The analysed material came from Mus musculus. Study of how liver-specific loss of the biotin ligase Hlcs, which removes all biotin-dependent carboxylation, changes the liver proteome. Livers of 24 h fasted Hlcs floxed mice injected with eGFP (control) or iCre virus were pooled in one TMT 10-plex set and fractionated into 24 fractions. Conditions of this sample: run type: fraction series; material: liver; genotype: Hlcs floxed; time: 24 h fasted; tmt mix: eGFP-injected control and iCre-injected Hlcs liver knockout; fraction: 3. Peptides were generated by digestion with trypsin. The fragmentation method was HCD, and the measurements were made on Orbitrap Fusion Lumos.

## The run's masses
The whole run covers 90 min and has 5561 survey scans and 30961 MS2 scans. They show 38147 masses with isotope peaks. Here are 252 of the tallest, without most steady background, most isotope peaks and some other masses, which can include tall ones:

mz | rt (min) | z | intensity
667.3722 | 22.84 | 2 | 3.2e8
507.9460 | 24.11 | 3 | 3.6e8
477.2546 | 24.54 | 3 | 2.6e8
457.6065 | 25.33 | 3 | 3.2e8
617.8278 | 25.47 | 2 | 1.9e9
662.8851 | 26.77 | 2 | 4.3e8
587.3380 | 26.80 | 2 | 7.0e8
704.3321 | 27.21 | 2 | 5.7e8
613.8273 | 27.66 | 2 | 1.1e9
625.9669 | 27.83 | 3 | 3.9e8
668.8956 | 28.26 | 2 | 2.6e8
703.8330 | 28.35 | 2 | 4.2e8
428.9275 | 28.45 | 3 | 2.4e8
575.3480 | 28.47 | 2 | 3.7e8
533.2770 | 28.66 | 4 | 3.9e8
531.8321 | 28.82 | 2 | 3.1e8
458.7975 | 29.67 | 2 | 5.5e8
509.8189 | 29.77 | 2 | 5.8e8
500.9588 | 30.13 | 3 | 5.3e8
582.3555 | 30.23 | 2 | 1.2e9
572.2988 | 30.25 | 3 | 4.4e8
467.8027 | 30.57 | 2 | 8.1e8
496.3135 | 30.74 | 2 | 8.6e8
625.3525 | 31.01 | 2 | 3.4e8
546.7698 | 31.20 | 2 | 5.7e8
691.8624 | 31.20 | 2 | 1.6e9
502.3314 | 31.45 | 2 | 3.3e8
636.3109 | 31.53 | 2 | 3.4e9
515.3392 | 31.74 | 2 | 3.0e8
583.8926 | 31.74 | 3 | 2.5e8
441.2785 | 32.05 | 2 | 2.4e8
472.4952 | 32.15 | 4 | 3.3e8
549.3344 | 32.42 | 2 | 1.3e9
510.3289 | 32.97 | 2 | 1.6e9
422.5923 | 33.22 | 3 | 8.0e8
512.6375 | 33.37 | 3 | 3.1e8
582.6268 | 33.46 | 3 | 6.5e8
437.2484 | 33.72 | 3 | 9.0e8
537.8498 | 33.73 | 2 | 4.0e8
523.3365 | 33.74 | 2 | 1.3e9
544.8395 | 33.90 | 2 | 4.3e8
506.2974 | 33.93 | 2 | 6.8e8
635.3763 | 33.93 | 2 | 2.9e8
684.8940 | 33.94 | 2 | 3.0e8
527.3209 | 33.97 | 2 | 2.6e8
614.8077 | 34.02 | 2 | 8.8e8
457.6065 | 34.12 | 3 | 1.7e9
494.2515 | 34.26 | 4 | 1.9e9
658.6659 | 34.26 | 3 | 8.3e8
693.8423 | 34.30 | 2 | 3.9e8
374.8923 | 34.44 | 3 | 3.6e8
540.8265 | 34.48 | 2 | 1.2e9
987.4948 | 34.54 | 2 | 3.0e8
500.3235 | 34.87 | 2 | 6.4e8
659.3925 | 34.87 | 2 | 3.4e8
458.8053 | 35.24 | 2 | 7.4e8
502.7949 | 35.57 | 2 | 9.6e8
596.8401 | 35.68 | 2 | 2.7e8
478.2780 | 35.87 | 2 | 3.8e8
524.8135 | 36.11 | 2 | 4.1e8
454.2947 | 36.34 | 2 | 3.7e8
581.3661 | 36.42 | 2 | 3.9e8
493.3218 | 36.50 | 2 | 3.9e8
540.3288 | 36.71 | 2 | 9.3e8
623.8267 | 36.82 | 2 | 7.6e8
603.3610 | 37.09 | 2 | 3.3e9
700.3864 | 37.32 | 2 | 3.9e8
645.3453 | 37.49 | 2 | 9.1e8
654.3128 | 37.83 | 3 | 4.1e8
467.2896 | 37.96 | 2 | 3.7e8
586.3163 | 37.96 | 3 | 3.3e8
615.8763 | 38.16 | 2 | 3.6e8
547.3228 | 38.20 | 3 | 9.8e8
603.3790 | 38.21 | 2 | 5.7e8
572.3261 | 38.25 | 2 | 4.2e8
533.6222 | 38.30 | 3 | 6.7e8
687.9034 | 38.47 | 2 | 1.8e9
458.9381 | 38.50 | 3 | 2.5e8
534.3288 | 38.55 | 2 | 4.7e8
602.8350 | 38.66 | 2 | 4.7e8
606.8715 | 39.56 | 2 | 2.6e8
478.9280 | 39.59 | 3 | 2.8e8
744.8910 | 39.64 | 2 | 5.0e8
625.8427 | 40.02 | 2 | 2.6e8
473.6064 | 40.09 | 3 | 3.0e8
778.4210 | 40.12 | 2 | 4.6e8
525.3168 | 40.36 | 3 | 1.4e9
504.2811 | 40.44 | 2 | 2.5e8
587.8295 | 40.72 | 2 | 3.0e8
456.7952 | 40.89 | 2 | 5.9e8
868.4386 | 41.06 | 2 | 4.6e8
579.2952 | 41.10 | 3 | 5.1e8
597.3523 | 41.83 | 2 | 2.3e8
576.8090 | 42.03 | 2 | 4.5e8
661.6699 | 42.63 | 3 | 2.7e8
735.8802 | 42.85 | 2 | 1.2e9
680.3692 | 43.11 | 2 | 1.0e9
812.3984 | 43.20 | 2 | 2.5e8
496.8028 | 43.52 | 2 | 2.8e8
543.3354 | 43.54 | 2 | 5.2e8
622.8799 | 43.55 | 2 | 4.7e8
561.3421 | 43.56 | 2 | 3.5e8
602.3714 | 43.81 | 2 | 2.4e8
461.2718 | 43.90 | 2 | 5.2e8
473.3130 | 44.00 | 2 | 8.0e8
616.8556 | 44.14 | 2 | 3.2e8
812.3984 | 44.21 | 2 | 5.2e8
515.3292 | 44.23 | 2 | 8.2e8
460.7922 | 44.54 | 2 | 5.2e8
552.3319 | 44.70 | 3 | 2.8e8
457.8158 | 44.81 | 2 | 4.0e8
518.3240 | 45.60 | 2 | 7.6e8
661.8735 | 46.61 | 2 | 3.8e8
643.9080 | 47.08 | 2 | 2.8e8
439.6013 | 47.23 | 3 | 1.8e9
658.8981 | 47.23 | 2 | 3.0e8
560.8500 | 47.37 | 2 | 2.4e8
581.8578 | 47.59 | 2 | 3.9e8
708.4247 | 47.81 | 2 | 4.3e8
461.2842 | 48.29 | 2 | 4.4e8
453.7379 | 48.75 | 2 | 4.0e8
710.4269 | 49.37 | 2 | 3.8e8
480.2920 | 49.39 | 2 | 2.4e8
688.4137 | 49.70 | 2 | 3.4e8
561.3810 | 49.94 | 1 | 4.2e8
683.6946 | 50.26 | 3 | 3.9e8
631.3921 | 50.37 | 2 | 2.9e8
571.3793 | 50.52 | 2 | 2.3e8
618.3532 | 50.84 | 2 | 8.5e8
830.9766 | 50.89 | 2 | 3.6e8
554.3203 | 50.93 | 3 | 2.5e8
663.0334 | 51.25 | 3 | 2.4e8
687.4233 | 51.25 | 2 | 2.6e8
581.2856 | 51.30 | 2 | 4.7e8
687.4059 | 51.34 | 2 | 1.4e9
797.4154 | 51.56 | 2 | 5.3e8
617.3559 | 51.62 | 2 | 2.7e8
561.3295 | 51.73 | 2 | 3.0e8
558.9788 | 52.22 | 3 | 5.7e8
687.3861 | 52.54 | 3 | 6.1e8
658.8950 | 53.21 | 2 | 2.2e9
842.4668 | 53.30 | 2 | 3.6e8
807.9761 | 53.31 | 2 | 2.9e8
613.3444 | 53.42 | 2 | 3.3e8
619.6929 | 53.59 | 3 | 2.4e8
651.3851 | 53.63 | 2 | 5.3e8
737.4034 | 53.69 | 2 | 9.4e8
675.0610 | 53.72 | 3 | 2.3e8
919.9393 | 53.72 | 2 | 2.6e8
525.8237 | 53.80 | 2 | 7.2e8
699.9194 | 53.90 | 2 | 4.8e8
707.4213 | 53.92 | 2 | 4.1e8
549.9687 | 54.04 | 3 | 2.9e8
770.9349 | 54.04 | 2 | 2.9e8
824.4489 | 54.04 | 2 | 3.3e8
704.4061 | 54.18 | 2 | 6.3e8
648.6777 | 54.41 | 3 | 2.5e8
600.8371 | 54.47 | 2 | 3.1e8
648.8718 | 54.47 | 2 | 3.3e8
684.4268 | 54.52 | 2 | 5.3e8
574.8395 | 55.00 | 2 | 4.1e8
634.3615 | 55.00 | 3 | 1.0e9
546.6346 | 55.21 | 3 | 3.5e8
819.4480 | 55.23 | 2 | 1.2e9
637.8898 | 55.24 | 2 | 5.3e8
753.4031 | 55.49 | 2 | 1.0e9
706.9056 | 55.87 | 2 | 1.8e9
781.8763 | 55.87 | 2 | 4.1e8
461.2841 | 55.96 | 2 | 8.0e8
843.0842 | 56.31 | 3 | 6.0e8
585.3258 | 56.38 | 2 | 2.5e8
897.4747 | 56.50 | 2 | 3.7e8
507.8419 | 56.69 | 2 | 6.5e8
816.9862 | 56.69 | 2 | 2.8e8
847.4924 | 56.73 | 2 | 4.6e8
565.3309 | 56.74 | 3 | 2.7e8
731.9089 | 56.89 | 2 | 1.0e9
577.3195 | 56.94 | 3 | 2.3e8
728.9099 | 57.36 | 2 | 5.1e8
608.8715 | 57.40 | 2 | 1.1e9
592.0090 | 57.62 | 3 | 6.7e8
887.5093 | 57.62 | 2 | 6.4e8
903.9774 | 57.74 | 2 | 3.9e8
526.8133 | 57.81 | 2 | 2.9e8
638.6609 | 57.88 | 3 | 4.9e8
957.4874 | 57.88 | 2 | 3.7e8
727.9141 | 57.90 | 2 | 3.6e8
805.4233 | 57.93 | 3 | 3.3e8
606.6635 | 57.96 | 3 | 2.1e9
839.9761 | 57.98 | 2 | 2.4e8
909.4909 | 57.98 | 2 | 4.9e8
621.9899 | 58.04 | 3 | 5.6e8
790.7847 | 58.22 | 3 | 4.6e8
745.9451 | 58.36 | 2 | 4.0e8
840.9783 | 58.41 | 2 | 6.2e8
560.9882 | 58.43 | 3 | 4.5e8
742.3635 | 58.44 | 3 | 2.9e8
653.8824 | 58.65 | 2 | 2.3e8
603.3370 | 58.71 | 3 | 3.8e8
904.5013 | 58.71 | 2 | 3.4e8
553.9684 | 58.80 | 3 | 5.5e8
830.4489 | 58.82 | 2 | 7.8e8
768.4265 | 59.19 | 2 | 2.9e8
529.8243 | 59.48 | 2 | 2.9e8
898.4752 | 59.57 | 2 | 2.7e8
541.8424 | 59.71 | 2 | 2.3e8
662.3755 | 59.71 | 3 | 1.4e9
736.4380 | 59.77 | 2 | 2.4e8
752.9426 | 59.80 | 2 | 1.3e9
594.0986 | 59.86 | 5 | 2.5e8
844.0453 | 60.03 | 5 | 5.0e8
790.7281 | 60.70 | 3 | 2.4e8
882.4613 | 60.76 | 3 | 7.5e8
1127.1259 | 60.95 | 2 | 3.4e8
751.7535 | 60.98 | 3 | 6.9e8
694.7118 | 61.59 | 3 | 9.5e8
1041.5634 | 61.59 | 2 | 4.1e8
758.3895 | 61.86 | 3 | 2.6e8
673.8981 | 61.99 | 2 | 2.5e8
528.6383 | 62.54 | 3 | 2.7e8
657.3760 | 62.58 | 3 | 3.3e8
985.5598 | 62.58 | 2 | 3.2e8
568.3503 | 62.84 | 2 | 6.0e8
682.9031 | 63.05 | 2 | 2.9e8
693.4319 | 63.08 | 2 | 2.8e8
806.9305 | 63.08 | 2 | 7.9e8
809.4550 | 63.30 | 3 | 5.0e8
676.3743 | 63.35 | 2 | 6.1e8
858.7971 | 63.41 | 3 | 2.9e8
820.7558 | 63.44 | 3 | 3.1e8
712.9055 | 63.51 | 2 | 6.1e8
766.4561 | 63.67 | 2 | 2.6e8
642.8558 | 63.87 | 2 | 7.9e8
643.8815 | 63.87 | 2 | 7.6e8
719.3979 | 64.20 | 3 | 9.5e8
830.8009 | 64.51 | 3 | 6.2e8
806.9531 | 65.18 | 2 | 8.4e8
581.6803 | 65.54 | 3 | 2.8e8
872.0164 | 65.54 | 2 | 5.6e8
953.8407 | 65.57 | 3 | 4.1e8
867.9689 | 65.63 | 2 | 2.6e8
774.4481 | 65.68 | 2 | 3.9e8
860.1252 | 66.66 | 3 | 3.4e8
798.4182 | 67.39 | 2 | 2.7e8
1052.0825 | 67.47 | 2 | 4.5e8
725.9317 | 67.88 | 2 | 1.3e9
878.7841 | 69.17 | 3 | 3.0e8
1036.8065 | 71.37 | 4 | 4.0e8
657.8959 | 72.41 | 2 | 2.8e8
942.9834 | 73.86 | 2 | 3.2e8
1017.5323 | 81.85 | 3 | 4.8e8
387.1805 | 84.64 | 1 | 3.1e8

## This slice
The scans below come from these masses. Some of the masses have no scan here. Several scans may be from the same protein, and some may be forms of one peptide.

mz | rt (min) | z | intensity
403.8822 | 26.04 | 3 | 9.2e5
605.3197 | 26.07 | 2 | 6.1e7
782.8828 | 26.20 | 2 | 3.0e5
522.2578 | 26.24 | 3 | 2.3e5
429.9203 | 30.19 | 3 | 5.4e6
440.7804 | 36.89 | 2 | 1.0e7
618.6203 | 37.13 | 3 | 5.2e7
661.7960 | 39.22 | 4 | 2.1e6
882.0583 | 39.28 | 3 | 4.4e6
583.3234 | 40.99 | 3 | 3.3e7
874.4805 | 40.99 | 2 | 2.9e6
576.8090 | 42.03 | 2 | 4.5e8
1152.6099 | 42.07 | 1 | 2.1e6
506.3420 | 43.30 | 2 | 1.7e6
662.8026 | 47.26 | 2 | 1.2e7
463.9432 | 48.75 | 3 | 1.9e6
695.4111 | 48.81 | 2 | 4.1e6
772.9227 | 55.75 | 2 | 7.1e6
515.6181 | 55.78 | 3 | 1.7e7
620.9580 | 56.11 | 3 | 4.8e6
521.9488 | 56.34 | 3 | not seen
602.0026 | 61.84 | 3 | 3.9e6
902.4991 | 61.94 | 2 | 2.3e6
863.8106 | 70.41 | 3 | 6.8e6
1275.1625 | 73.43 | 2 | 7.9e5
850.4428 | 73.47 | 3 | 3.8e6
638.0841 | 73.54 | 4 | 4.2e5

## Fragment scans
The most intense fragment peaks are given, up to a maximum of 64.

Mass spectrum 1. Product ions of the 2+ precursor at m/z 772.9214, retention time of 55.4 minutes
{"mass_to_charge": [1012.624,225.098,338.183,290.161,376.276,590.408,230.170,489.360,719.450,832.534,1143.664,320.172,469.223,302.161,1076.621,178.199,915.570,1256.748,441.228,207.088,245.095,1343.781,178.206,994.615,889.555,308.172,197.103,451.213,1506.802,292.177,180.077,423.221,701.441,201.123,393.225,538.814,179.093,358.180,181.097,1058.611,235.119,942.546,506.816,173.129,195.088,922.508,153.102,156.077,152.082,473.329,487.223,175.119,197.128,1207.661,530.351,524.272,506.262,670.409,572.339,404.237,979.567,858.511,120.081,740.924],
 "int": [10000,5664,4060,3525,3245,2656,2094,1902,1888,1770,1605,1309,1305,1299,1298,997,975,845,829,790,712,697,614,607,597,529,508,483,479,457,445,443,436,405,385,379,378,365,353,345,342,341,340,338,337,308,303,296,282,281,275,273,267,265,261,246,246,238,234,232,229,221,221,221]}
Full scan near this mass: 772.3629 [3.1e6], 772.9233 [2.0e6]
Peptide: HSLMPM(+15.99)LETLK(+229.16) (0.99)
From: Apolipoprotein A-I (Apoa1, Q00623)
Peak annotations: y1+ (376.276), y2+ (489.360), y3+ (590.408), y4+ (719.450), y5+ (832.534), y6+ (979.567), y7+ (1076.621), y7++ (538.814), y8+ (1207.661), b2+ (225.098), b3+ (338.183), b4+ (469.223), y4-H2O+ (701.441), y6-CH4SO+ (915.570), y7-CH4SO+ (1012.624), y7-H2O+ (1058.611), y7-CH4SO++ (506.816), y8-CH4SO+ (1143.664), y9-CH4SO+ (1256.748), y10-CH4SO+ (1343.781), b2-H2O+ (207.088), b3-H2O+ (320.172), b4-H2O+ (451.213), a2+ (197.103), a4+ (441.228), precursor-CH4SO++ (740.924), int(SL-CO) (173.129), int(SL) (201.123), int(PM(+15.99)) (245.095), int(PM(+15.99)L) (358.180), int(PM(+15.99)LE) (487.223), intact tag (230.170)

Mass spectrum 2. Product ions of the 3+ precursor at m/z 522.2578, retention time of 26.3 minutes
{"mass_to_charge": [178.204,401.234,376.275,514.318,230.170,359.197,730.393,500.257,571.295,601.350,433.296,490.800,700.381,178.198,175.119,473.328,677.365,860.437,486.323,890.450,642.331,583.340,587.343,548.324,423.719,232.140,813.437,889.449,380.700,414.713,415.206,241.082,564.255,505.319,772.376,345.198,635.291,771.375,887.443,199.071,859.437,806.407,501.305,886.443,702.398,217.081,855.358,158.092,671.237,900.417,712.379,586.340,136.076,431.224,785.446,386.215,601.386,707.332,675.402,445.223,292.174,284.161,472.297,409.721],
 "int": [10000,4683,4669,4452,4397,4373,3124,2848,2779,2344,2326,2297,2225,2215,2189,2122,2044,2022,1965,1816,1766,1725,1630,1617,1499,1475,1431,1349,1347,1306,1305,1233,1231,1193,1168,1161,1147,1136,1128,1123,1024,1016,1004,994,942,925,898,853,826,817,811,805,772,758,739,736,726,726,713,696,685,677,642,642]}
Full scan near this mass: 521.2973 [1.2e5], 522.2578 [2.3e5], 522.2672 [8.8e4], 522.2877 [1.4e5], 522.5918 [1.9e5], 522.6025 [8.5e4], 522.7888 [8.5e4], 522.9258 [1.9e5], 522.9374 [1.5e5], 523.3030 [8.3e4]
Peptide: (+229.16)-GNLSEEAANQM(+15.99)R (0.99)
From: Oxygen-dependent coproporphyrinogen-III oxidase, mitochondrial (Cpox, P36552)
Peak annotations: y1+ (175.119), y4+ (564.255), y5+ (635.291), b2+ (401.234), b3+ (514.318), b4+ (601.350), b5+ (730.393), b6+ (859.437), y1-NH3+ (158.092), y3-CH4SO+ (386.215), y4-CH4SO+ (500.257), y5-CH4SO+ (571.295), y6-CH4SO+ (642.331), y7-CH4SO+ (771.375), y8-CH4SO+ (900.417), b4-H2O+ (583.340), b5-H2O+ (712.379), a3+ (486.323), a5+ (702.398), intact tag (230.170)

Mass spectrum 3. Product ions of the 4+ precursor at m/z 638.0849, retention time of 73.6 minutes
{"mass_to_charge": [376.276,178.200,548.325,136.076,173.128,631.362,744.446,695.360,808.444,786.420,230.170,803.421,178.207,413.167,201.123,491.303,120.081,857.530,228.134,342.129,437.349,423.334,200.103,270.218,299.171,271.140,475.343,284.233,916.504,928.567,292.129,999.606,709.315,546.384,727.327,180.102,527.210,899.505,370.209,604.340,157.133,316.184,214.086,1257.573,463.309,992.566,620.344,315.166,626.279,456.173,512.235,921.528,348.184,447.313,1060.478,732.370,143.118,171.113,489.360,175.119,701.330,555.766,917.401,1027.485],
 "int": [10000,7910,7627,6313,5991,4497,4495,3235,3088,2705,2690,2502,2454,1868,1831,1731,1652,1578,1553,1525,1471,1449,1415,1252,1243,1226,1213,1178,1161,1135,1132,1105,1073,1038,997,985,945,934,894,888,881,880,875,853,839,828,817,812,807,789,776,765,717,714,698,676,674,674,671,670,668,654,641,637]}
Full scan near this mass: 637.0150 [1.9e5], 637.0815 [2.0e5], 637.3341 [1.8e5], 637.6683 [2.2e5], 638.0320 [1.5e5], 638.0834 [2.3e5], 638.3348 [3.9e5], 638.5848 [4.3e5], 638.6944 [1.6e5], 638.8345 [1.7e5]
Peptide: SINPDEAVAYGAAVQAAILM(+15.99)GDK(+229.16) (0.99)
From: Heat shock 70 kDa protein 1A (Hspa1a, Q61696) (or a close relative)
Peak annotations: y1+ (376.276), y2+ (491.303), y3+ (548.325), y4+ (695.360), y4++ (348.184), y5+ (808.444), y6+ (921.528), y7+ (992.566), b2+ (201.123), b3+ (315.166), b7+ (727.327), y4-CH4SO+ (631.362), y4-CH4SO++ (316.184), y5-CH4SO+ (744.446), y6-CH4SO+ (857.530), y7-CH4SO+ (928.567), y8-CH4SO+ (999.606), b7-H2O+ (709.315), a2+ (173.128), int(GAA) (200.103), int(QAA) (271.140), int(AYG) (292.129), int(AVQ) (299.171), int(PDE) (342.129), int(AAVQ) (370.209), int(PDEA) (413.167), int(NPDE) (456.173), int(PDEAV) (512.235), imm Y (136.076), intact tag (230.170)

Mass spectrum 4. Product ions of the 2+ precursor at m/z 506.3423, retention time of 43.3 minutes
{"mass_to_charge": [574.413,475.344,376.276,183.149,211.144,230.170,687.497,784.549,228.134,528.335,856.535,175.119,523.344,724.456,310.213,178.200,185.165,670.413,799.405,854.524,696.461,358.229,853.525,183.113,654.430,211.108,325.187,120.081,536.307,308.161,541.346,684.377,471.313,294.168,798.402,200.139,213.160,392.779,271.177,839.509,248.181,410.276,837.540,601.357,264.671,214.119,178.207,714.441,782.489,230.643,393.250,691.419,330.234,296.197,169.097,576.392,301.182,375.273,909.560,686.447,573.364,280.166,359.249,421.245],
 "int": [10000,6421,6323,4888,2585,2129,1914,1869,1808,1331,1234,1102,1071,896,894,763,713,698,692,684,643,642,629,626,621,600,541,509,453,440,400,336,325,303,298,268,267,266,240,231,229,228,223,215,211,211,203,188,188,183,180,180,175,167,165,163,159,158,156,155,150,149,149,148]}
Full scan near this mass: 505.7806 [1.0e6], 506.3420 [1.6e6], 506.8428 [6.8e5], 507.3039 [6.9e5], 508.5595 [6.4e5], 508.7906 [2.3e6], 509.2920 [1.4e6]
Peptide: LNPIVVK(+229.16) (0.98)
From: Symplekin (Sympk, Q80X82)
Peak annotations: y1+ (376.276), y2+ (475.344), y3+ (574.413), y4+ (687.497), y5+ (784.549), y5++ (392.779), b2+ (228.134), b3+ (325.187), y1-NH3+ (359.249), b2-NH3+ (211.108), b3-NH3+ (308.161), b4-NH3+ (421.245), a2+ (200.139), int(PI-CO) (183.149), int(IV-CO) (185.165), int(PI) (211.144), int(IV) (213.160), int(PIV) (310.213), intact tag (230.170)

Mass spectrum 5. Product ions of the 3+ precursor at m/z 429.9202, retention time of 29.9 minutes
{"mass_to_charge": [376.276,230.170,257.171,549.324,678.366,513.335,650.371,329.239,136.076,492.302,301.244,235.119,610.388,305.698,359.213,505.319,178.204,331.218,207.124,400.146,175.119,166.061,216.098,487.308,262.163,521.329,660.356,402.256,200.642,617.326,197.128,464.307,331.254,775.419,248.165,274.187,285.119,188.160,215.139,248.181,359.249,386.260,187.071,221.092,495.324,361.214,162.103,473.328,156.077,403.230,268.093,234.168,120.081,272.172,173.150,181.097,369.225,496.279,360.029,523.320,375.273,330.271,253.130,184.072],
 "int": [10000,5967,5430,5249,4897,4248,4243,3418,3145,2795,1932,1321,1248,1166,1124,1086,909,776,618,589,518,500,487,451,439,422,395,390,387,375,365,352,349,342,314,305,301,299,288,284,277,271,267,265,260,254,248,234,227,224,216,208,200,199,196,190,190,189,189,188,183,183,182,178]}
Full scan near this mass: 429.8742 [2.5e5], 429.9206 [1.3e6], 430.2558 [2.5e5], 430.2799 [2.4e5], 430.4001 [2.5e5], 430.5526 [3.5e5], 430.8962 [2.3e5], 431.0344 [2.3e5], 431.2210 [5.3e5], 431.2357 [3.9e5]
Peptide: (+229.16)-VYGEPHK(+229.16) (0.99)
From: Protein transport protein Sec24A (Sec24a, Q3U2P1)
Peak annotations: y1+ (376.276), y2+ (513.335), y2++ (257.171), y3+ (610.388), y3++ (305.698), b1+ (329.239), b2+ (492.302), b3+ (549.324), b4+ (678.366), b5+ (775.419), y1-NH3+ (359.249), y2-H2O+ (495.324), y4-H2O++ (361.214), b4-H2O+ (660.356), a1+ (301.244), a2+ (464.307), a3+ (521.329), a4+ (650.371), int(GE) (187.071), int(PH-CO) (207.124), int(YG) (221.092), int(PH) (235.119), imm Y (136.076), intact tag (230.170)

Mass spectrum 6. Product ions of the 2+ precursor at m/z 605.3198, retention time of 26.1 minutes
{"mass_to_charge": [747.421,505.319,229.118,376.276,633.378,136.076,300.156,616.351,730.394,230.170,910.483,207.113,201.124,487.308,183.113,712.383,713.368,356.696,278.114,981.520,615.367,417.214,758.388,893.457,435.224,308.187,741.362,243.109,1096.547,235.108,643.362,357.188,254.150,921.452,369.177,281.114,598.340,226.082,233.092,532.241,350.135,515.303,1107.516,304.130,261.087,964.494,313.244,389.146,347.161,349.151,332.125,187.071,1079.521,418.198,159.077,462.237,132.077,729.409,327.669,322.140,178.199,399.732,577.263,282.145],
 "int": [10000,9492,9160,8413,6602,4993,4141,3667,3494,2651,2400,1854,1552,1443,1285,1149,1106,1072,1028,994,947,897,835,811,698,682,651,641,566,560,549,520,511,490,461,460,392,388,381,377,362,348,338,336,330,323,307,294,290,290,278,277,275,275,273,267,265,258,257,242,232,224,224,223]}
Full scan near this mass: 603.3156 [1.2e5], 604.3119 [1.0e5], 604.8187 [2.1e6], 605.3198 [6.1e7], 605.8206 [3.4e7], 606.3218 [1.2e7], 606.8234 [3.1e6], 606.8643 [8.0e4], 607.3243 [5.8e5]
Peptide: LDAYNQEK(+229.16) (0.99)
From: Farnesyl pyrophosphate synthase (Fdps, Q920E5)
Peak annotations: y1+ (376.276), y2+ (505.319), y3+ (633.378), y4+ (747.421), y5+ (910.483), y6+ (981.520), y7+ (1096.547), b2+ (229.118), b3+ (300.156), b5+ (577.263), y2-H2O+ (487.308), y3-H2O+ (615.367), y3-NH3+ (616.351), y4-H2O+ (729.409), y4-NH3+ (730.394), y5-NH3+ (893.457), y6-NH3+ (964.494), y7-NH3+ (1079.521), b3-H2O+ (282.145), a2+ (201.124), int(DA-CO) (159.077), int(DA) (187.071), int(AY-CO) (207.113), int(AY) (235.108), int(NQ) (243.109), int(YN) (278.114), int(AYN) (349.151), int(DAY) (350.135), imm Y (136.076), intact tag (230.170)

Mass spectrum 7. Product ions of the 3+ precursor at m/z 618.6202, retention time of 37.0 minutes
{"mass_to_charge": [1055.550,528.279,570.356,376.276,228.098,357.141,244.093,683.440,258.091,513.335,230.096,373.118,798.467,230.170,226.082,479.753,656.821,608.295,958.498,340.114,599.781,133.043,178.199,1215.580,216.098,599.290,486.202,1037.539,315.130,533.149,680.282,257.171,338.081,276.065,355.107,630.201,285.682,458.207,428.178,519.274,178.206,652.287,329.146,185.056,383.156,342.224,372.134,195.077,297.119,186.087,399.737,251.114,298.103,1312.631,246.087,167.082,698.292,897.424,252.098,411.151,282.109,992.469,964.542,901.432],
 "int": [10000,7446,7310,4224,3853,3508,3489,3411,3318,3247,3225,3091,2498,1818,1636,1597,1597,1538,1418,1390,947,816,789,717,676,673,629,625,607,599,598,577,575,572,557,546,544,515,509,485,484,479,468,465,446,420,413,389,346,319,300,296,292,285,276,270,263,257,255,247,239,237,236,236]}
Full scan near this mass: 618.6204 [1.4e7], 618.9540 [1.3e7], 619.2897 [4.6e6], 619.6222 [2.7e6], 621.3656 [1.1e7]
Peptide: (+42.01)-ANEANPC(+57.02)PC(+57.02)DIGHK(+229.16) (0.99)
From: Carboxymethylenebutenolidase homolog (Cmbl, Q8R1G2)
Peak annotations: y1+ (376.276), y2+ (513.335), y2++ (257.171), y3+ (570.356), y3++ (285.682), y4+ (683.440), y4++ (342.224), y5+ (798.467), y5++ (399.737), y6+ (958.498), y6++ (479.753), y7+ (1055.550), y7++ (528.279), y8+ (1215.580), y8++ (608.295), y9+ (1312.631), y9++ (656.821), b2+ (228.098), b3+ (357.141), b4+ (428.178), y7-H2O+ (1037.539), y7-H2O++ (519.274), y8-H2O++ (599.290), y8-NH3++ (599.781), b3-NH3+ (340.114), b4-NH3+ (411.151), a3+ (329.146), int(AN) (186.087), int(NE-CO) (216.098), int(NE-H2O) (226.082), int(PC(+57.02)-CO) (230.096), int(NE) (244.093), int(PC(+57.02)) (258.091), int(C(+57.02)D) (276.065), int(NEA-H2O) (297.119), int(NEA) (315.130), int(NPC(+57.02)) (372.134), int(PC(+57.02)D) (373.118), int(PC(+57.02)DI) (486.202), int(C(+57.02)PC(+57.02)D) (533.149), int(PC(+57.02)PC(+57.02)D) (630.201), int(PC(+57.02)DIGH) (680.282), imm C(cam) (133.043), intact tag (230.170)

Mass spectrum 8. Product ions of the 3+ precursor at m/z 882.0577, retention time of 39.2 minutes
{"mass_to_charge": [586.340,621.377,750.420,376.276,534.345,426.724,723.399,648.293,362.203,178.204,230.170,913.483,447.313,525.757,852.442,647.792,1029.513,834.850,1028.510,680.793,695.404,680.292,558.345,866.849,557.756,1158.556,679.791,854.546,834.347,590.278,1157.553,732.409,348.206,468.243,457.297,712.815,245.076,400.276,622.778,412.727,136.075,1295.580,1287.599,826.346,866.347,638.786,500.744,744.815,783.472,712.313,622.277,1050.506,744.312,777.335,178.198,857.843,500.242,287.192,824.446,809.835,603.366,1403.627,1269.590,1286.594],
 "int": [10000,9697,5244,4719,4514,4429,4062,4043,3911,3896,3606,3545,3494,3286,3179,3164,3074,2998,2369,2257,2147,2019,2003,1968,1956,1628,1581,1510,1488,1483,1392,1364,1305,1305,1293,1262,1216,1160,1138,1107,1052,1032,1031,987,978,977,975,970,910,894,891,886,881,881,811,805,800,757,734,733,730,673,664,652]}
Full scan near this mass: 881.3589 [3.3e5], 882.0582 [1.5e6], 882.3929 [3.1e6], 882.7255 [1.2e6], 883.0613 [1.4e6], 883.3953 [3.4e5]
Peptide: (+229.16)-GLGEHEM(+15.99)DEDEEDYESSAK(+229.16) (0.99)
From: Leucyl-cystinyl aminopeptidase (Lnpep, Q8C129)
Peak annotations: y1+ (376.276), y2+ (447.313), y3+ (534.345), y4+ (621.377), y5+ (750.420), y6+ (913.483), y7+ (1028.510), y8+ (1157.553), y9+ (1286.594), b1+ (287.192), b2+ (400.276), b3+ (457.297), b4+ (586.340), b5+ (723.399), b5++ (362.203), b6+ (852.442), b6++ (426.724), b7++ (500.242), b8++ (557.756), b9++ (622.277), b10++ (679.791), b11++ (744.312), b13++ (866.347), y4-H2O+ (603.366), y5-H2O+ (732.409), b8-CH4SO+ (1050.506), a4+ (558.345), a5+ (695.404), a6+ (824.446), int(DE) (245.076), imm Y (136.075), intact tag (230.170), b7++ 13C (500.744), b9++ 13C (622.778), b10++ 13C (680.292), b10++ 13C2 (680.793), b11++ 13C (744.815), b13++ 13C (866.849), y8+ 13C (1158.556), y9+ 13C (1287.599)

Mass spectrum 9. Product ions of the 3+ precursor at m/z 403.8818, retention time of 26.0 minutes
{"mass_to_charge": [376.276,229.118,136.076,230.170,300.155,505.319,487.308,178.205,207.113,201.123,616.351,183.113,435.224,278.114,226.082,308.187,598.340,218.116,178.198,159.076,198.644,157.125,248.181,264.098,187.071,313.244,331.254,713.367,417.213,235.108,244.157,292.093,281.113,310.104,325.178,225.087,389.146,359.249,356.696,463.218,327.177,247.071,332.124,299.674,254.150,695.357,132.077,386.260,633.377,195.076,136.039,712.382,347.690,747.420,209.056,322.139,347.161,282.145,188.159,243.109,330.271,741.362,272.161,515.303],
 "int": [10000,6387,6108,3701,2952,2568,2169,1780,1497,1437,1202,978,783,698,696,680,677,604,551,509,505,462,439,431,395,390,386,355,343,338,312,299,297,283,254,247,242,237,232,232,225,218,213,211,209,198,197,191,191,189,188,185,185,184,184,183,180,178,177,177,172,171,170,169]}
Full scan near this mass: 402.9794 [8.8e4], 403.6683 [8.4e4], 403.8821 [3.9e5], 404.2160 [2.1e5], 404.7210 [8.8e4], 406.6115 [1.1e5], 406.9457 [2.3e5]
Same neutral mass as scan 6, at another charge and at about the same time. The peaks in common include scan 6's b2+, b3+, y1+, y2+, y3+ and y4+.
Peptide: LDAYNQEK(+229.16) (0.99)
From: Farnesyl pyrophosphate synthase (Fdps, Q920E5)
Peak annotations: y1+ (376.276), y2+ (505.319), y3+ (633.377), y4+ (747.420), b2+ (229.118), b3+ (300.155), b4+ (463.218), y1-NH3+ (359.249), y2-H2O+ (487.308), y2-H2O++ (244.157), y3-NH3+ (616.351), y3-H2O++ (308.187), b3-H2O+ (282.145), a2+ (201.123), a3+ (272.161), a4+ (435.224), int(DA-CO) (159.076), int(DA) (187.071), int(AY-CO) (207.113), int(AY) (235.108), int(NQ) (243.109), int(YN) (278.114), imm Y (136.076), intact tag (230.170)

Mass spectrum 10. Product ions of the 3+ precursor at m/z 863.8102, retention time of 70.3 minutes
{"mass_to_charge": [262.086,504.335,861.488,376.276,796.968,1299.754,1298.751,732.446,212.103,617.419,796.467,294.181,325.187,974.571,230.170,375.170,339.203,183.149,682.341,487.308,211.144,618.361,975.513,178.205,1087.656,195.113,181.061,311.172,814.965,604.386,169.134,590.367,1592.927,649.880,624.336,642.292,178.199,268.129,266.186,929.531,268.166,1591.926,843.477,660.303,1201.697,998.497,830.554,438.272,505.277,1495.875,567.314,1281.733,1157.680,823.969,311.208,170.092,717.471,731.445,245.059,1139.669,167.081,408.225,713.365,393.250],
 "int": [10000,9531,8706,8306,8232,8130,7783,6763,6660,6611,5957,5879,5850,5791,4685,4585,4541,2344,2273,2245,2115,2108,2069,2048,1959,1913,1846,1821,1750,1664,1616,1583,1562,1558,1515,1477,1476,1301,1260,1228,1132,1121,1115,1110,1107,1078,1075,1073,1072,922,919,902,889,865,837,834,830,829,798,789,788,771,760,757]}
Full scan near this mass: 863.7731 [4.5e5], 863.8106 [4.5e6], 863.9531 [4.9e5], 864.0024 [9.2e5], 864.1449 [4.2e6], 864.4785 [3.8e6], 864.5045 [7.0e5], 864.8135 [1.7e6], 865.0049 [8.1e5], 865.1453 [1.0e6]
Peptide: NM(+15.99)LPSTPLQPPVPNLLEDIQK(+229.16) (0.99)
From: Protein transport protein Sec24A (Sec24a, Q3U2P1)
Peak annotations: y1+ (376.276), y2+ (504.335), y3+ (617.419), y4+ (732.446), y5+ (861.488), y6+ (974.571), y7+ (1087.656), y8+ (1201.697), y9+ (1298.751), y9++ (649.880), y12+ (1591.926), y12++ (796.467), b2+ (262.086), b3+ (375.170), b6+ (660.303), b9+ (998.497), y2-NH3+ (487.308), y5-H2O+ (843.477), y9-NH3+ (1281.733), b2-NH3+ (245.059), b3-CH4SO+ (311.172), b4-CH4SO+ (408.225), b6-H2O+ (642.292), int(LP-CO) (183.149), int(PP) (195.113), int(LP) (211.144), int(PN) (212.103), int(PPV) (294.181), int(PNL) (325.187), int(PLQ) (339.203), int(PNLL) (438.272), int(PPVPN) (505.277), int(PNLLE) (567.314), int(PPVPNL) (618.361), int(PSTPLQ) (624.336), int(PNLLED) (682.341), intact tag (230.170), y12++ 13C (796.968), y9+ 13C (1299.754), y12+ 13C (1592.927)

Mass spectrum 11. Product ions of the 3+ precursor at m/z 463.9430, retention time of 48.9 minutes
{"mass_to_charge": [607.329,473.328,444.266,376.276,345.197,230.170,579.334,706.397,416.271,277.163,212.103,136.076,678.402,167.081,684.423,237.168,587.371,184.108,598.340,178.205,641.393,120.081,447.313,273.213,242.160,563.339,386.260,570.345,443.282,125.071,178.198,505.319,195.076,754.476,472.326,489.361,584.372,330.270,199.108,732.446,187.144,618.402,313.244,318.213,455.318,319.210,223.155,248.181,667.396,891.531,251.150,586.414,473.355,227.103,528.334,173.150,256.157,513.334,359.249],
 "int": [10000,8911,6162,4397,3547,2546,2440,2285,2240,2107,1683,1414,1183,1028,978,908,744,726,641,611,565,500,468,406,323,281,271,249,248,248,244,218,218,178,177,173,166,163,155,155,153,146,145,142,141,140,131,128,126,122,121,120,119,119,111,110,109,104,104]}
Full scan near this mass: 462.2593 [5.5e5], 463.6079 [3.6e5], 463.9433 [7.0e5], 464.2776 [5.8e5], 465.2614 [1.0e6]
Peptide: (+229.16)-DVYVPNPK(+229.16) (0.99)
From: Large ribosomal subunit protein bL27m (Mrpl27, Q99N92)
Peak annotations: y1+ (376.276), y2+ (473.328), y2++ (237.168), y3+ (587.371), y4+ (684.423), b1+ (345.197), b2+ (444.266), b3+ (607.329), b4+ (706.397), y1-NH3+ (359.249), y2-H2O+ (455.318), y3-NH3+ (570.345), y4-NH3+ (667.396), a2+ (416.271), a3+ (579.334), a4+ (678.402), int(PN-CO) (184.108), int(PN) (212.103), imm Y (136.076), intact tag (230.170)

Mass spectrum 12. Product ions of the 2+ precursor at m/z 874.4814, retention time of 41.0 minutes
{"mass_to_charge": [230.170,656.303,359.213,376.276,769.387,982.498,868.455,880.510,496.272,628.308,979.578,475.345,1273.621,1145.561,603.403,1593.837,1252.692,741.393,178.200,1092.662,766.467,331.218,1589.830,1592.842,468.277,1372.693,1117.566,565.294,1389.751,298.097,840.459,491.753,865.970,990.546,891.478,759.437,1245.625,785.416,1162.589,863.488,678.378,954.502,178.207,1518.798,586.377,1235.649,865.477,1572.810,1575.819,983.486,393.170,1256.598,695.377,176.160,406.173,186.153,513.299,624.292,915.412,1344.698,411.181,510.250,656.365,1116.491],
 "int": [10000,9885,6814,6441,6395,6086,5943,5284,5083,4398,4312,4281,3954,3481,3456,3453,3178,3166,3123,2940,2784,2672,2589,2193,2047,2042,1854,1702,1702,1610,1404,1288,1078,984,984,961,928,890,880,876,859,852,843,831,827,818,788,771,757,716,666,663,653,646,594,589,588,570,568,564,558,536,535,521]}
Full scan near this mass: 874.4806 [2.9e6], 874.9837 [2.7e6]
Peptide: (+229.16)-EHC(+57.02)IVNYQVK(+229.16) (0.99)
From: Carboxymethylenebutenolidase homolog (Cmbl, Q8R1G2)
Peak annotations: y1+ (376.276), y2+ (475.345), y3+ (603.403), y4+ (766.467), y5+ (880.510), y6+ (979.578), y7+ (1092.662), y8+ (1252.692), y9+ (1389.751), y9++ (695.377), b1+ (359.213), b2+ (496.272), b3+ (656.303), b4+ (769.387), b5+ (868.455), b6+ (982.498), b6++ (491.753), b7+ (1145.561), b8+ (1273.621), b9+ (1372.693), y3-NH3+ (586.377), y5-NH3+ (863.488), b8-NH3+ (1256.598), a1+ (331.218), a2+ (468.277), a3+ (628.308), a4+ (741.393), a5+ (840.459), a6+ (954.502), a7+ (1117.566), a8+ (1245.625), a9+ (1344.698), precursor-H2O++ (865.477), precursor-NH3++ (865.970), int(HC(+57.02)) (298.097), int(NYQ) (406.173), int(HC(+57.02)I) (411.181), int(HC(+57.02)IV) (510.250), intact tag (230.170)

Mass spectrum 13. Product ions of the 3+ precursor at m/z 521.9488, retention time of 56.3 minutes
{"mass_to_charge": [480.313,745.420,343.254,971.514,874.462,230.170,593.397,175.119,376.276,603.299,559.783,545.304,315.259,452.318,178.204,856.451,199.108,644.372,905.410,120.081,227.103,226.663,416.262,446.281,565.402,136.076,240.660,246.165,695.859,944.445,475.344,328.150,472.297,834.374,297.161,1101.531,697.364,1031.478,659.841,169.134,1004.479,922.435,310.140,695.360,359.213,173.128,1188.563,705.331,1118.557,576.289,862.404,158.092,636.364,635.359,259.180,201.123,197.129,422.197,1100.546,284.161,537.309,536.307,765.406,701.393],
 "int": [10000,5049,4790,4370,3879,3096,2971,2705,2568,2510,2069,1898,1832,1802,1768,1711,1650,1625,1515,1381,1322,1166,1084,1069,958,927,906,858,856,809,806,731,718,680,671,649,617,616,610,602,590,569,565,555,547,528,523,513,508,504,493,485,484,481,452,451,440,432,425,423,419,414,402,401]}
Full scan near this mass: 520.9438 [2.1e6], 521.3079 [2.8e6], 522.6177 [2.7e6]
Peptide: unassigned

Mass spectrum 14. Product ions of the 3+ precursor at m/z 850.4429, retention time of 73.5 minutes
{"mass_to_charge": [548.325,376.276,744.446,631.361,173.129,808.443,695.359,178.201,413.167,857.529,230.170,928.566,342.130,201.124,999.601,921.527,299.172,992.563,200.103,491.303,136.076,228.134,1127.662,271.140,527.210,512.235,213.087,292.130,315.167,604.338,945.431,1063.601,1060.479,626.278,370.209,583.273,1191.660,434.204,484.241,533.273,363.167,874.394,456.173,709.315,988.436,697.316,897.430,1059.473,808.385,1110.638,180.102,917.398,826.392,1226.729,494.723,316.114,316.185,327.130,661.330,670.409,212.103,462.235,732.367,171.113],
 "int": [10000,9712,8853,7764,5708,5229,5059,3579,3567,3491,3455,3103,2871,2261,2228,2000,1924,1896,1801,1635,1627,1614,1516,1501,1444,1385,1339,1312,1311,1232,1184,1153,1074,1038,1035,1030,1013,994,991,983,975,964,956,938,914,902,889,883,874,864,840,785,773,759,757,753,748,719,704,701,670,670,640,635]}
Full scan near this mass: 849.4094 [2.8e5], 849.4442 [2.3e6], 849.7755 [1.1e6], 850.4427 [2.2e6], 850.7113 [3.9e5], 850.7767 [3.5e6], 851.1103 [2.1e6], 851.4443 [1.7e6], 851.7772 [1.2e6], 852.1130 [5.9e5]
Same neutral mass as scan 3, in a different charge state and at about the same time. The peaks in common include scan 3's b3+, y1+, y2+, y3+, y4+, y5+, y6+ and y7+.
Peptide: SINPDEAVAYGAAVQAAILM(+15.99)GDK(+229.16) (0.99)
From: Heat shock 70 kDa protein 1A (Hspa1a, Q61696) (or a close relative)
Peak annotations: y1+ (376.276), y2+ (491.303), y3+ (548.325), y4+ (695.359), y5+ (808.443), y6+ (921.527), y7+ (992.563), y8+ (1063.601), y9+ (1191.660), b2+ (201.124), b3+ (315.167), b8+ (826.392), b9+ (897.430), y4-CH4SO+ (631.361), y5-CH4SO+ (744.446), y6-CH4SO+ (857.529), y7-CH4SO+ (928.566), y8-CH4SO+ (999.601), y9-CH4SO+ (1127.662), y10-CH4SO+ (1226.729), b7-H2O+ (709.315), b8-H2O+ (808.385), a2+ (173.129), int(AV) (171.113), int(QA) (200.103), int(NP) (212.103), int(PD) (213.087), int(IN) (228.134), int(QAA) (271.140), int(AYG) (292.130), int(AVQ) (299.172), int(DEA) (316.114), int(NPD) (327.130), int(PDE) (342.130), int(AYGA) (363.167), int(AAVQ) (370.209), int(PDEA) (413.167), int(NPDE) (456.173), int(PDEAV) (512.235), int(PDEAVA) (583.273), imm Y (136.076), intact tag (230.170)

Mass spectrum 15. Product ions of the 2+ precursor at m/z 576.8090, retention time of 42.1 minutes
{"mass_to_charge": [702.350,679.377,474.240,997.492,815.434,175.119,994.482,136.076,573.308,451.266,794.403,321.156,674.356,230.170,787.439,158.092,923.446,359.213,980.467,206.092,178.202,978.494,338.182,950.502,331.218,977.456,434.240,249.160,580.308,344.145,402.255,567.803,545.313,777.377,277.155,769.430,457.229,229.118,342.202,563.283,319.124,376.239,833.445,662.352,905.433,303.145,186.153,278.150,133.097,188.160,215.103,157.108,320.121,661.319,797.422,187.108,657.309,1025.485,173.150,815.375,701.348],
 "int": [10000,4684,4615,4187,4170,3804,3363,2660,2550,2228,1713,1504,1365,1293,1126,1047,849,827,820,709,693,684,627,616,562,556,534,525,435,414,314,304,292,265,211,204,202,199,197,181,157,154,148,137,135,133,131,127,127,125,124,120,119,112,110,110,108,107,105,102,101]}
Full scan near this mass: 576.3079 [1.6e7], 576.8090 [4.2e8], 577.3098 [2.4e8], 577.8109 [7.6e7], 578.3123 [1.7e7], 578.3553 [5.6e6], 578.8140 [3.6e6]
Peptide: (+229.16)-EDVELYR (0.99)
From: Apolipoprotein A-I (Apoa1, Q00623)
Peak annotations: y1+ (175.119), y2+ (338.182), y3+ (451.266), y4+ (580.308), y5+ (679.377), y6+ (794.403), b1+ (359.213), b2+ (474.240), b3+ (573.308), b4+ (702.350), b5+ (815.434), b6+ (978.494), y1-H2O+ (157.108), y1-NH3+ (158.092), y2-NH3+ (321.156), y3-NH3+ (434.240), y4-NH3+ (563.283), y5-NH3+ (662.352), y6-NH3+ (777.377), b5-H2O+ (797.422), a1+ (331.218), a3+ (545.313), a4+ (674.356), a5+ (787.439), a6+ (950.502), precursor-H2O++ (567.803), int(DV-CO) (187.108), int(DV) (215.103), int(VE) (229.118), int(LY-CO) (249.160), int(LY) (277.155), int(VEL) (342.202), int(DVE) (344.145), int(DVEL) (457.229), imm Y (136.076), intact tag (230.170)

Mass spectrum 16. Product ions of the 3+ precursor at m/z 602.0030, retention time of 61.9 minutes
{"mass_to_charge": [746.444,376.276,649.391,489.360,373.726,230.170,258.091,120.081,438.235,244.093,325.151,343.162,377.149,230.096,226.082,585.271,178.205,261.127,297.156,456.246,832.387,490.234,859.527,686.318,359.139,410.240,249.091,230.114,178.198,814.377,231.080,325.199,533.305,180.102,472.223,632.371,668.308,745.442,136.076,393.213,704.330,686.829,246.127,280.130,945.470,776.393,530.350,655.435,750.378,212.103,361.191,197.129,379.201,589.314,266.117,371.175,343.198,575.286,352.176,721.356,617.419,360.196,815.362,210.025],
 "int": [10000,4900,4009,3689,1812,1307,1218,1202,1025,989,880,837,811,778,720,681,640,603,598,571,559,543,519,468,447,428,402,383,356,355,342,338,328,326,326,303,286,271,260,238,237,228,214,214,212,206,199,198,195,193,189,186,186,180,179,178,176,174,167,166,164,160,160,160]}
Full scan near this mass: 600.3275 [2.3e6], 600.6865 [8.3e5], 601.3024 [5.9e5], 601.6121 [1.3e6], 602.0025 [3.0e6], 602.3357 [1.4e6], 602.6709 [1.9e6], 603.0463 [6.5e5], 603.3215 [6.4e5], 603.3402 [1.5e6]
Peptide: ENVIM(+15.99)TQILPC(+57.02)IK(+229.16) (0.99)
From: Serine/threonine-protein phosphatase 2A 65 kDa regulatory subunit A alpha isoform (Ppp2r1a, Q76MZ3)
Peak annotations: y1+ (376.276), y2+ (489.360), y3+ (649.391), y3++ (325.199), y4+ (746.444), y4++ (373.726), y5+ (859.527), b2+ (244.093), b3+ (343.162), b4+ (456.246), b6+ (704.330), b7+ (832.387), b8+ (945.470), y3-NH3+ (632.371), b2-H2O+ (226.082), b3-H2O+ (325.151), b4-H2O+ (438.235), b5-H2O+ (585.271), b6-H2O+ (686.318), b7-H2O+ (814.377), b7-NH3+ (815.362), int(TQ-H2O) (212.103), int(PC(+57.02)-CO) (230.096), int(TQ) (230.114), int(M(+15.99)T-H2O) (231.080), int(M(+15.99)T) (249.091), int(PC(+57.02)) (258.091), int(IM(+15.99)) (261.127), int(TQI) (343.198), int(M(+15.99)TQ-H2O) (359.139), int(VIM(+15.99)) (360.196), int(LPC(+57.02)) (371.175), int(M(+15.99)TQ) (377.149), int(IM(+15.99)TQ) (490.234), intact tag (230.170)

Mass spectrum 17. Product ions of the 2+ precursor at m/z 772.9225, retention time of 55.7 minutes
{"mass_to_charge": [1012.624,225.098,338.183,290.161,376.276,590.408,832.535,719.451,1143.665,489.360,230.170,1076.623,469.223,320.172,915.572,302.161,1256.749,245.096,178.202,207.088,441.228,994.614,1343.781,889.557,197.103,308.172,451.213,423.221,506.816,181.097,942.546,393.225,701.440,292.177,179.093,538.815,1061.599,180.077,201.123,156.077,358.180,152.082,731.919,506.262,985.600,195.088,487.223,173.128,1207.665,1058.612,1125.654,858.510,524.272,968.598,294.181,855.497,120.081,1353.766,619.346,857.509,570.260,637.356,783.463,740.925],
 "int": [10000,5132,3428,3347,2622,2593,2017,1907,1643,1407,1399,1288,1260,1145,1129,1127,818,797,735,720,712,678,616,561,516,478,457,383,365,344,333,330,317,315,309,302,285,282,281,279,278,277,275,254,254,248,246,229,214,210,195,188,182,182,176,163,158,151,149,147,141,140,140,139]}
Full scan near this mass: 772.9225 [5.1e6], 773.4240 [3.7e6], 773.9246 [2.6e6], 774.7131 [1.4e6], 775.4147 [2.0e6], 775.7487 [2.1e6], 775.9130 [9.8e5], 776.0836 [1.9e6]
Same precursor as scan 1 and at about the same time. The peaks in common include that scan's y1+, y2+, y3+, y4+, y5+, y7+, y7++ and y8+.
Peptide: HSLMPM(+15.99)LETLK(+229.16) (0.95) or HSLMP(+15.99)MLETLK(+229.16) (0.05)
From: Apolipoprotein A-I (Apoa1, Q00623)
Peak annotations, taking the likeliest candidate: y1+ (376.276), y2+ (489.360), y3+ (590.408), y4+ (719.451), y5+ (832.535), y7+ (1076.623), y7++ (538.815), y8+ (1207.665), b2+ (225.098), b3+ (338.183), b4+ (469.223), y4-H2O+ (701.440), y6-CH4SO+ (915.572), y7-CH4SO+ (1012.624), y7-H2O+ (1058.612), y7-CH4SO++ (506.816), y8-CH4SO+ (1143.665), y9-CH4SO+ (1256.749), y10-CH4SO+ (1343.781), b2-H2O+ (207.088), b3-H2O+ (320.172), b4-H2O+ (451.213), a2+ (197.103), a4+ (441.228), precursor-CH4SO++ (740.925), int(SL-CO) (173.128), int(SL) (201.123), int(PM(+15.99)) (245.096), int(PM(+15.99)L) (358.180), int(PM(+15.99)LE) (487.223), intact tag (230.170)

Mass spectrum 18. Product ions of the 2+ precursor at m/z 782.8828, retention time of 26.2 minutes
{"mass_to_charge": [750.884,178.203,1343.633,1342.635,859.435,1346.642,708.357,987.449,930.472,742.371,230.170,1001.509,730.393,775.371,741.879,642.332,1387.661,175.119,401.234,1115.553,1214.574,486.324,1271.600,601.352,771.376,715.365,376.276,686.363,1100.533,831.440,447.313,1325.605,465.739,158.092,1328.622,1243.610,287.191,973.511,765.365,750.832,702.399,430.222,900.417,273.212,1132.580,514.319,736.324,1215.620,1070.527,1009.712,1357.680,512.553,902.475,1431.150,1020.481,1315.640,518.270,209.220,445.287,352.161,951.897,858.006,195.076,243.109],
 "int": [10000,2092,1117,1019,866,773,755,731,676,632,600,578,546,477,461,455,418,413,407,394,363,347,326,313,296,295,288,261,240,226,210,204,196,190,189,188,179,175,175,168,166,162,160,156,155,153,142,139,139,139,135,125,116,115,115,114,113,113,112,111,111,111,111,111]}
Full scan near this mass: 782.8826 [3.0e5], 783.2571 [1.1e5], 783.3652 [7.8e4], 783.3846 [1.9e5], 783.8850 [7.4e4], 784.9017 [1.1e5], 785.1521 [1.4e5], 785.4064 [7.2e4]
Same neutral mass as scan 2, at another charge and at about the same time. The peaks in common include that scan's b2+, b3+, b4+, b5+, b6+ and y1+.
Peptide: (+229.16)-GNLSEEAANQM(+15.99)R (0.99)
From: Oxygen-dependent coproporphyrinogen-III oxidase, mitochondrial (Cpox, P36552)
Peak annotations: y1+ (175.119), b1+ (287.191), b2+ (401.234), b3+ (514.319), b4+ (601.352), b5+ (730.393), b6+ (859.435), b7+ (930.472), b8+ (1001.509), b9+ (1115.553), b10+ (1243.610), y1-NH3+ (158.092), y6-CH4SO+ (642.332), y7-CH4SO+ (771.376), y8-CH4SO+ (900.417), y9-CH4SO+ (987.449), y10-CH4SO+ (1100.533), y11-CH4SO+ (1214.574), a3+ (486.324), a5+ (702.399), a6+ (831.440), a7+ (902.475), a8+ (973.511), a10+ (1215.620), precursor-CH4SO++ (750.884), intact tag (230.170)

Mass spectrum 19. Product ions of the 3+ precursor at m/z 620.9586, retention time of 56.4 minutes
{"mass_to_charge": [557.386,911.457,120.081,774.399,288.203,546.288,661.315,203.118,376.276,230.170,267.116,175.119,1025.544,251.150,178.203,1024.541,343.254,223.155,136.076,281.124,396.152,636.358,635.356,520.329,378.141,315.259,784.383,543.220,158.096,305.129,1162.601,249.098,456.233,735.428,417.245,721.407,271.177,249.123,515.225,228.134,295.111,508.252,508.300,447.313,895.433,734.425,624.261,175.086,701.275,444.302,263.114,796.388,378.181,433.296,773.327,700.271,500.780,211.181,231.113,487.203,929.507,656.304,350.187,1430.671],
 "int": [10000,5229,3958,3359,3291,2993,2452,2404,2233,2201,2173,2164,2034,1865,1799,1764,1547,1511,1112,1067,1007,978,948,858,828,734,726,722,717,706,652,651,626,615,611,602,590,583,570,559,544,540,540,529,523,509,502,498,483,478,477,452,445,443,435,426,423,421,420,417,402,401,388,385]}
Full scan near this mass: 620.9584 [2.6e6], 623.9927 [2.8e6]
Peptide: M(+15.99)FFEEHLHLDEEIR (0.99)
From: Acireductone dioxygenase (Adi1, Q99JT9)
Peak annotations: y1+ (175.119), y2+ (288.203), y3+ (417.245), y4+ (546.288), y5+ (661.315), y6+ (774.399), y7+ (911.457), y7++ (456.233), y8+ (1024.541), b2+ (295.111), b5+ (700.271), y2-NH3+ (271.177), b2-CH4SO+ (231.113), b3-CH4SO+ (378.181), b6-CH4SO+ (773.327), a2+ (267.116), int(EEH-H2O) (378.141), int(EEH) (396.152), int(LDEE) (487.203), int(FEEH) (543.220), imm F (120.081), y8+ 13C (1025.544)

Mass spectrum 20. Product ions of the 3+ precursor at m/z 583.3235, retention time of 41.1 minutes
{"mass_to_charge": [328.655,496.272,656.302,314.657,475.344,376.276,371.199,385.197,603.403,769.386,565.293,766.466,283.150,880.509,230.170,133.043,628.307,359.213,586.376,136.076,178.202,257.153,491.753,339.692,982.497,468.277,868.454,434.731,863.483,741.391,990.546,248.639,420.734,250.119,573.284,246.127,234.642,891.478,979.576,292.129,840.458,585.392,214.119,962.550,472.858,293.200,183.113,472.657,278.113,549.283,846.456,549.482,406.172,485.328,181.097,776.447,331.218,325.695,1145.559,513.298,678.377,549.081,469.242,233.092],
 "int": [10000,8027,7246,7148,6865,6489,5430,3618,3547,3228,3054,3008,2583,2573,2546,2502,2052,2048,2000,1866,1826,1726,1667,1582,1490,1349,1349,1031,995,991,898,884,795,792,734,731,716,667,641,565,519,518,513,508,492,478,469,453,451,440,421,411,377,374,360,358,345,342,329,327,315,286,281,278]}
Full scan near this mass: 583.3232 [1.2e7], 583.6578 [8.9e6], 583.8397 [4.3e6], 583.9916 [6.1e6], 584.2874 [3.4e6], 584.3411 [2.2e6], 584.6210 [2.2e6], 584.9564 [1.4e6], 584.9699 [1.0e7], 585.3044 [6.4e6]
Same neutral mass as scan 12, in a different charge state and at about the same time. Shared peaks include scan 12's b6++, b7+, y1+, y2+, y3+, y4+, y5+ and y6+.
Peptide: (+229.16)-EHC(+57.02)IVNYQVK(+229.16) (0.99)
From: Carboxymethylenebutenolidase homolog (Cmbl, Q8R1G2)
Peak annotations: y1+ (376.276), y2+ (475.344), y3+ (603.403), y4+ (766.466), y5+ (880.509), y6+ (979.576), b1+ (359.213), b2+ (496.272), b2++ (248.639), b3+ (656.302), b3++ (328.655), b4+ (769.386), b4++ (385.197), b5+ (868.454), b5++ (434.731), b6+ (982.497), b6++ (491.753), b7+ (1145.559), b7++ (573.284), y3-H2O+ (585.392), y3-NH3+ (586.376), y5-NH3+ (863.483), y6-NH3+ (962.550), a1+ (331.218), a2+ (468.277), a3+ (628.307), a4+ (741.391), a5+ (840.458), int(VN) (214.119), int(NY-CO) (250.119), int(NY) (278.113), int(YQ) (292.129), int(NYQ) (406.172), imm C(cam) (133.043), imm Y (136.076), intact tag (230.170)

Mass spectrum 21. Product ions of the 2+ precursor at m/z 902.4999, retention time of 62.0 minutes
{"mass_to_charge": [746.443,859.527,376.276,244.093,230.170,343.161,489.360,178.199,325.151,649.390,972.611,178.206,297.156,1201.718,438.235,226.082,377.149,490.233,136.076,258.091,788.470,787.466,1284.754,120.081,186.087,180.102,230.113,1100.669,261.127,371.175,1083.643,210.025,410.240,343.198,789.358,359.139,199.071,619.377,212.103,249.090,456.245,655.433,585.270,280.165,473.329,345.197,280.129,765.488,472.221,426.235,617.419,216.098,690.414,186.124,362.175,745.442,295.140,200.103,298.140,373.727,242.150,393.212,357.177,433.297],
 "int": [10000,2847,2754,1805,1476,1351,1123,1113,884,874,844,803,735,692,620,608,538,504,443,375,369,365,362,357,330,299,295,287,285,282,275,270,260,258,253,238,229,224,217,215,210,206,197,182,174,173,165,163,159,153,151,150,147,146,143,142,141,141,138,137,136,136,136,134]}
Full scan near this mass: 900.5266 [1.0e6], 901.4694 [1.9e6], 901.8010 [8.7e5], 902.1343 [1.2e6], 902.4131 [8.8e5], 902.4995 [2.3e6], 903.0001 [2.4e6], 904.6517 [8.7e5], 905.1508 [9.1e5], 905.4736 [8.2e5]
The same neutral mass as scan 16, at another charge and at about the same time. Recurring here: scan 16's b2+, b3+, b4+, y1+, y2+, y3+, y4+ and y5+.
Peptide: ENVIM(+15.99)TQILPC(+57.02)IK(+229.16) (0.99)
From: Serine/threonine-protein phosphatase 2A 65 kDa regulatory subunit A alpha isoform (Ppp2r1a, Q76MZ3)
Peak annotations: y1+ (376.276), y2+ (489.360), y3+ (649.390), y4+ (746.443), y5+ (859.527), y6+ (972.611), y7+ (1100.669), y8+ (1201.718), b2+ (244.093), b3+ (343.161), b4+ (456.245), y7-NH3+ (1083.643), y9-CH4SO+ (1284.754), b2-H2O+ (226.082), b3-H2O+ (325.151), b4-H2O+ (438.235), b5-H2O+ (585.270), a2+ (216.098), int(TQ-H2O) (212.103), int(TQ) (230.113), int(QI) (242.150), int(M(+15.99)T) (249.090), int(PC(+57.02)) (258.091), int(IM(+15.99)) (261.127), int(TQI) (343.198), int(M(+15.99)TQ-H2O) (359.139), int(IM(+15.99)T) (362.175), int(LPC(+57.02)) (371.175), int(M(+15.99)TQ) (377.149), int(IM(+15.99)TQ) (490.233), intact tag (230.170)

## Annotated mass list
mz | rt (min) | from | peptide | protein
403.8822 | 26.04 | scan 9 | LDAYNQEK(+229.16) | Fdps
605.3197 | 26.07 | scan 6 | LDAYNQEK(+229.16) | Fdps
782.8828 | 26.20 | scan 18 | (+229.16)-GNLSEEAANQM(+15.99)R | Cpox
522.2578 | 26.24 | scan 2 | (+229.16)-GNLSEEAANQM(+15.99)R | Cpox
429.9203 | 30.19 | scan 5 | (+229.16)-VYGEPHK(+229.16) | Sec24a
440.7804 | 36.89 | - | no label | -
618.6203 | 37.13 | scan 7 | (+42.01)-ANEANPC(+57.02)PC(+57.02)DIGHK(+229.16) | Cmbl
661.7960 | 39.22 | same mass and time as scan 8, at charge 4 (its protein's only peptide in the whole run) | (+229.16)-GLGEHEM(+15.99)DEDEEDYESSAK(+229.16) | Lnpep (rests on one peptide)
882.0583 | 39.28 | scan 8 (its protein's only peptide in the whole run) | (+229.16)-GLGEHEM(+15.99)DEDEEDYESSAK(+229.16) | Lnpep (rests on one peptide)
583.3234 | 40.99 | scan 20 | (+229.16)-EHC(+57.02)IVNYQVK(+229.16) | Cmbl
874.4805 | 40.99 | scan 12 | (+229.16)-EHC(+57.02)IVNYQVK(+229.16) | Cmbl
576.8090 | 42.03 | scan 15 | (+229.16)-EDVELYR | Apoa1
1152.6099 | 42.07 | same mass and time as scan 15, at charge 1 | (+229.16)-EDVELYR | Apoa1
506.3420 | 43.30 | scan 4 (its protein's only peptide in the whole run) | LNPIVVK(+229.16) | Sympk (rests on one peptide)
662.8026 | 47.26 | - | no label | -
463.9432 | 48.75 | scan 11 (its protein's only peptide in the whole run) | (+229.16)-DVYVPNPK(+229.16) | Mrpl27 (rests on one peptide)
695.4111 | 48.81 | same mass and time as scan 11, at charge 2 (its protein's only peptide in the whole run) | (+229.16)-DVYVPNPK(+229.16) | Mrpl27 (rests on one peptide)
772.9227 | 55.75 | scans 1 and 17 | HSLMPM(+15.99)LETLK(+229.16) | Apoa1
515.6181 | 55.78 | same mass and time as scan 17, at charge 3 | HSLMPM(+15.99)LETLK(+229.16) (site uncertain) | Apoa1
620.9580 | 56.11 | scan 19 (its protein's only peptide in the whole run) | M(+15.99)FFEEHLHLDEEIR | Adi1 (rests on one peptide)
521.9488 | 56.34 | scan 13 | no label | -
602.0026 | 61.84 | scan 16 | ENVIM(+15.99)TQILPC(+57.02)IK(+229.16) | Ppp2r1a
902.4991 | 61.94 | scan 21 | ENVIM(+15.99)TQILPC(+57.02)IK(+229.16) | Ppp2r1a
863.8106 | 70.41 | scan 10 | NM(+15.99)LPSTPLQPPVPNLLEDIQK(+229.16) | Sec24a
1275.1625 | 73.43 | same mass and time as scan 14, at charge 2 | SINPDEAVAYGAAVQAAILM(+15.99)GDK(+229.16) | Hspa1a (or a close relative)
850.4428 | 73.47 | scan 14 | SINPDEAVAYGAAVQAAILM(+15.99)GDK(+229.16) | Hspa1a (or a close relative)
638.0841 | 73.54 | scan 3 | SINPDEAVAYGAAVQAAILM(+15.99)GDK(+229.16) | Hspa1a (or a close relative)

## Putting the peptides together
- Scans 1, 15 and 17: 2 peptides of Apolipoprotein A-I (Apoa1, Q00623). These scans cover residues 133-139 and 237-247 of its 264 residues.
- Scans 5 and 10: 2 peptides of Protein transport protein Sec24A (Sec24a, Q3U2P1). These scans cover residues 355-375 and 470-476 of its 1090 residues.
- Scans 7, 12 and 20: 2 peptides of Carboxymethylenebutenolidase homolog (Cmbl, Q8R1G2). These scans cover residues 2-15 and 196-205 of its 245 residues.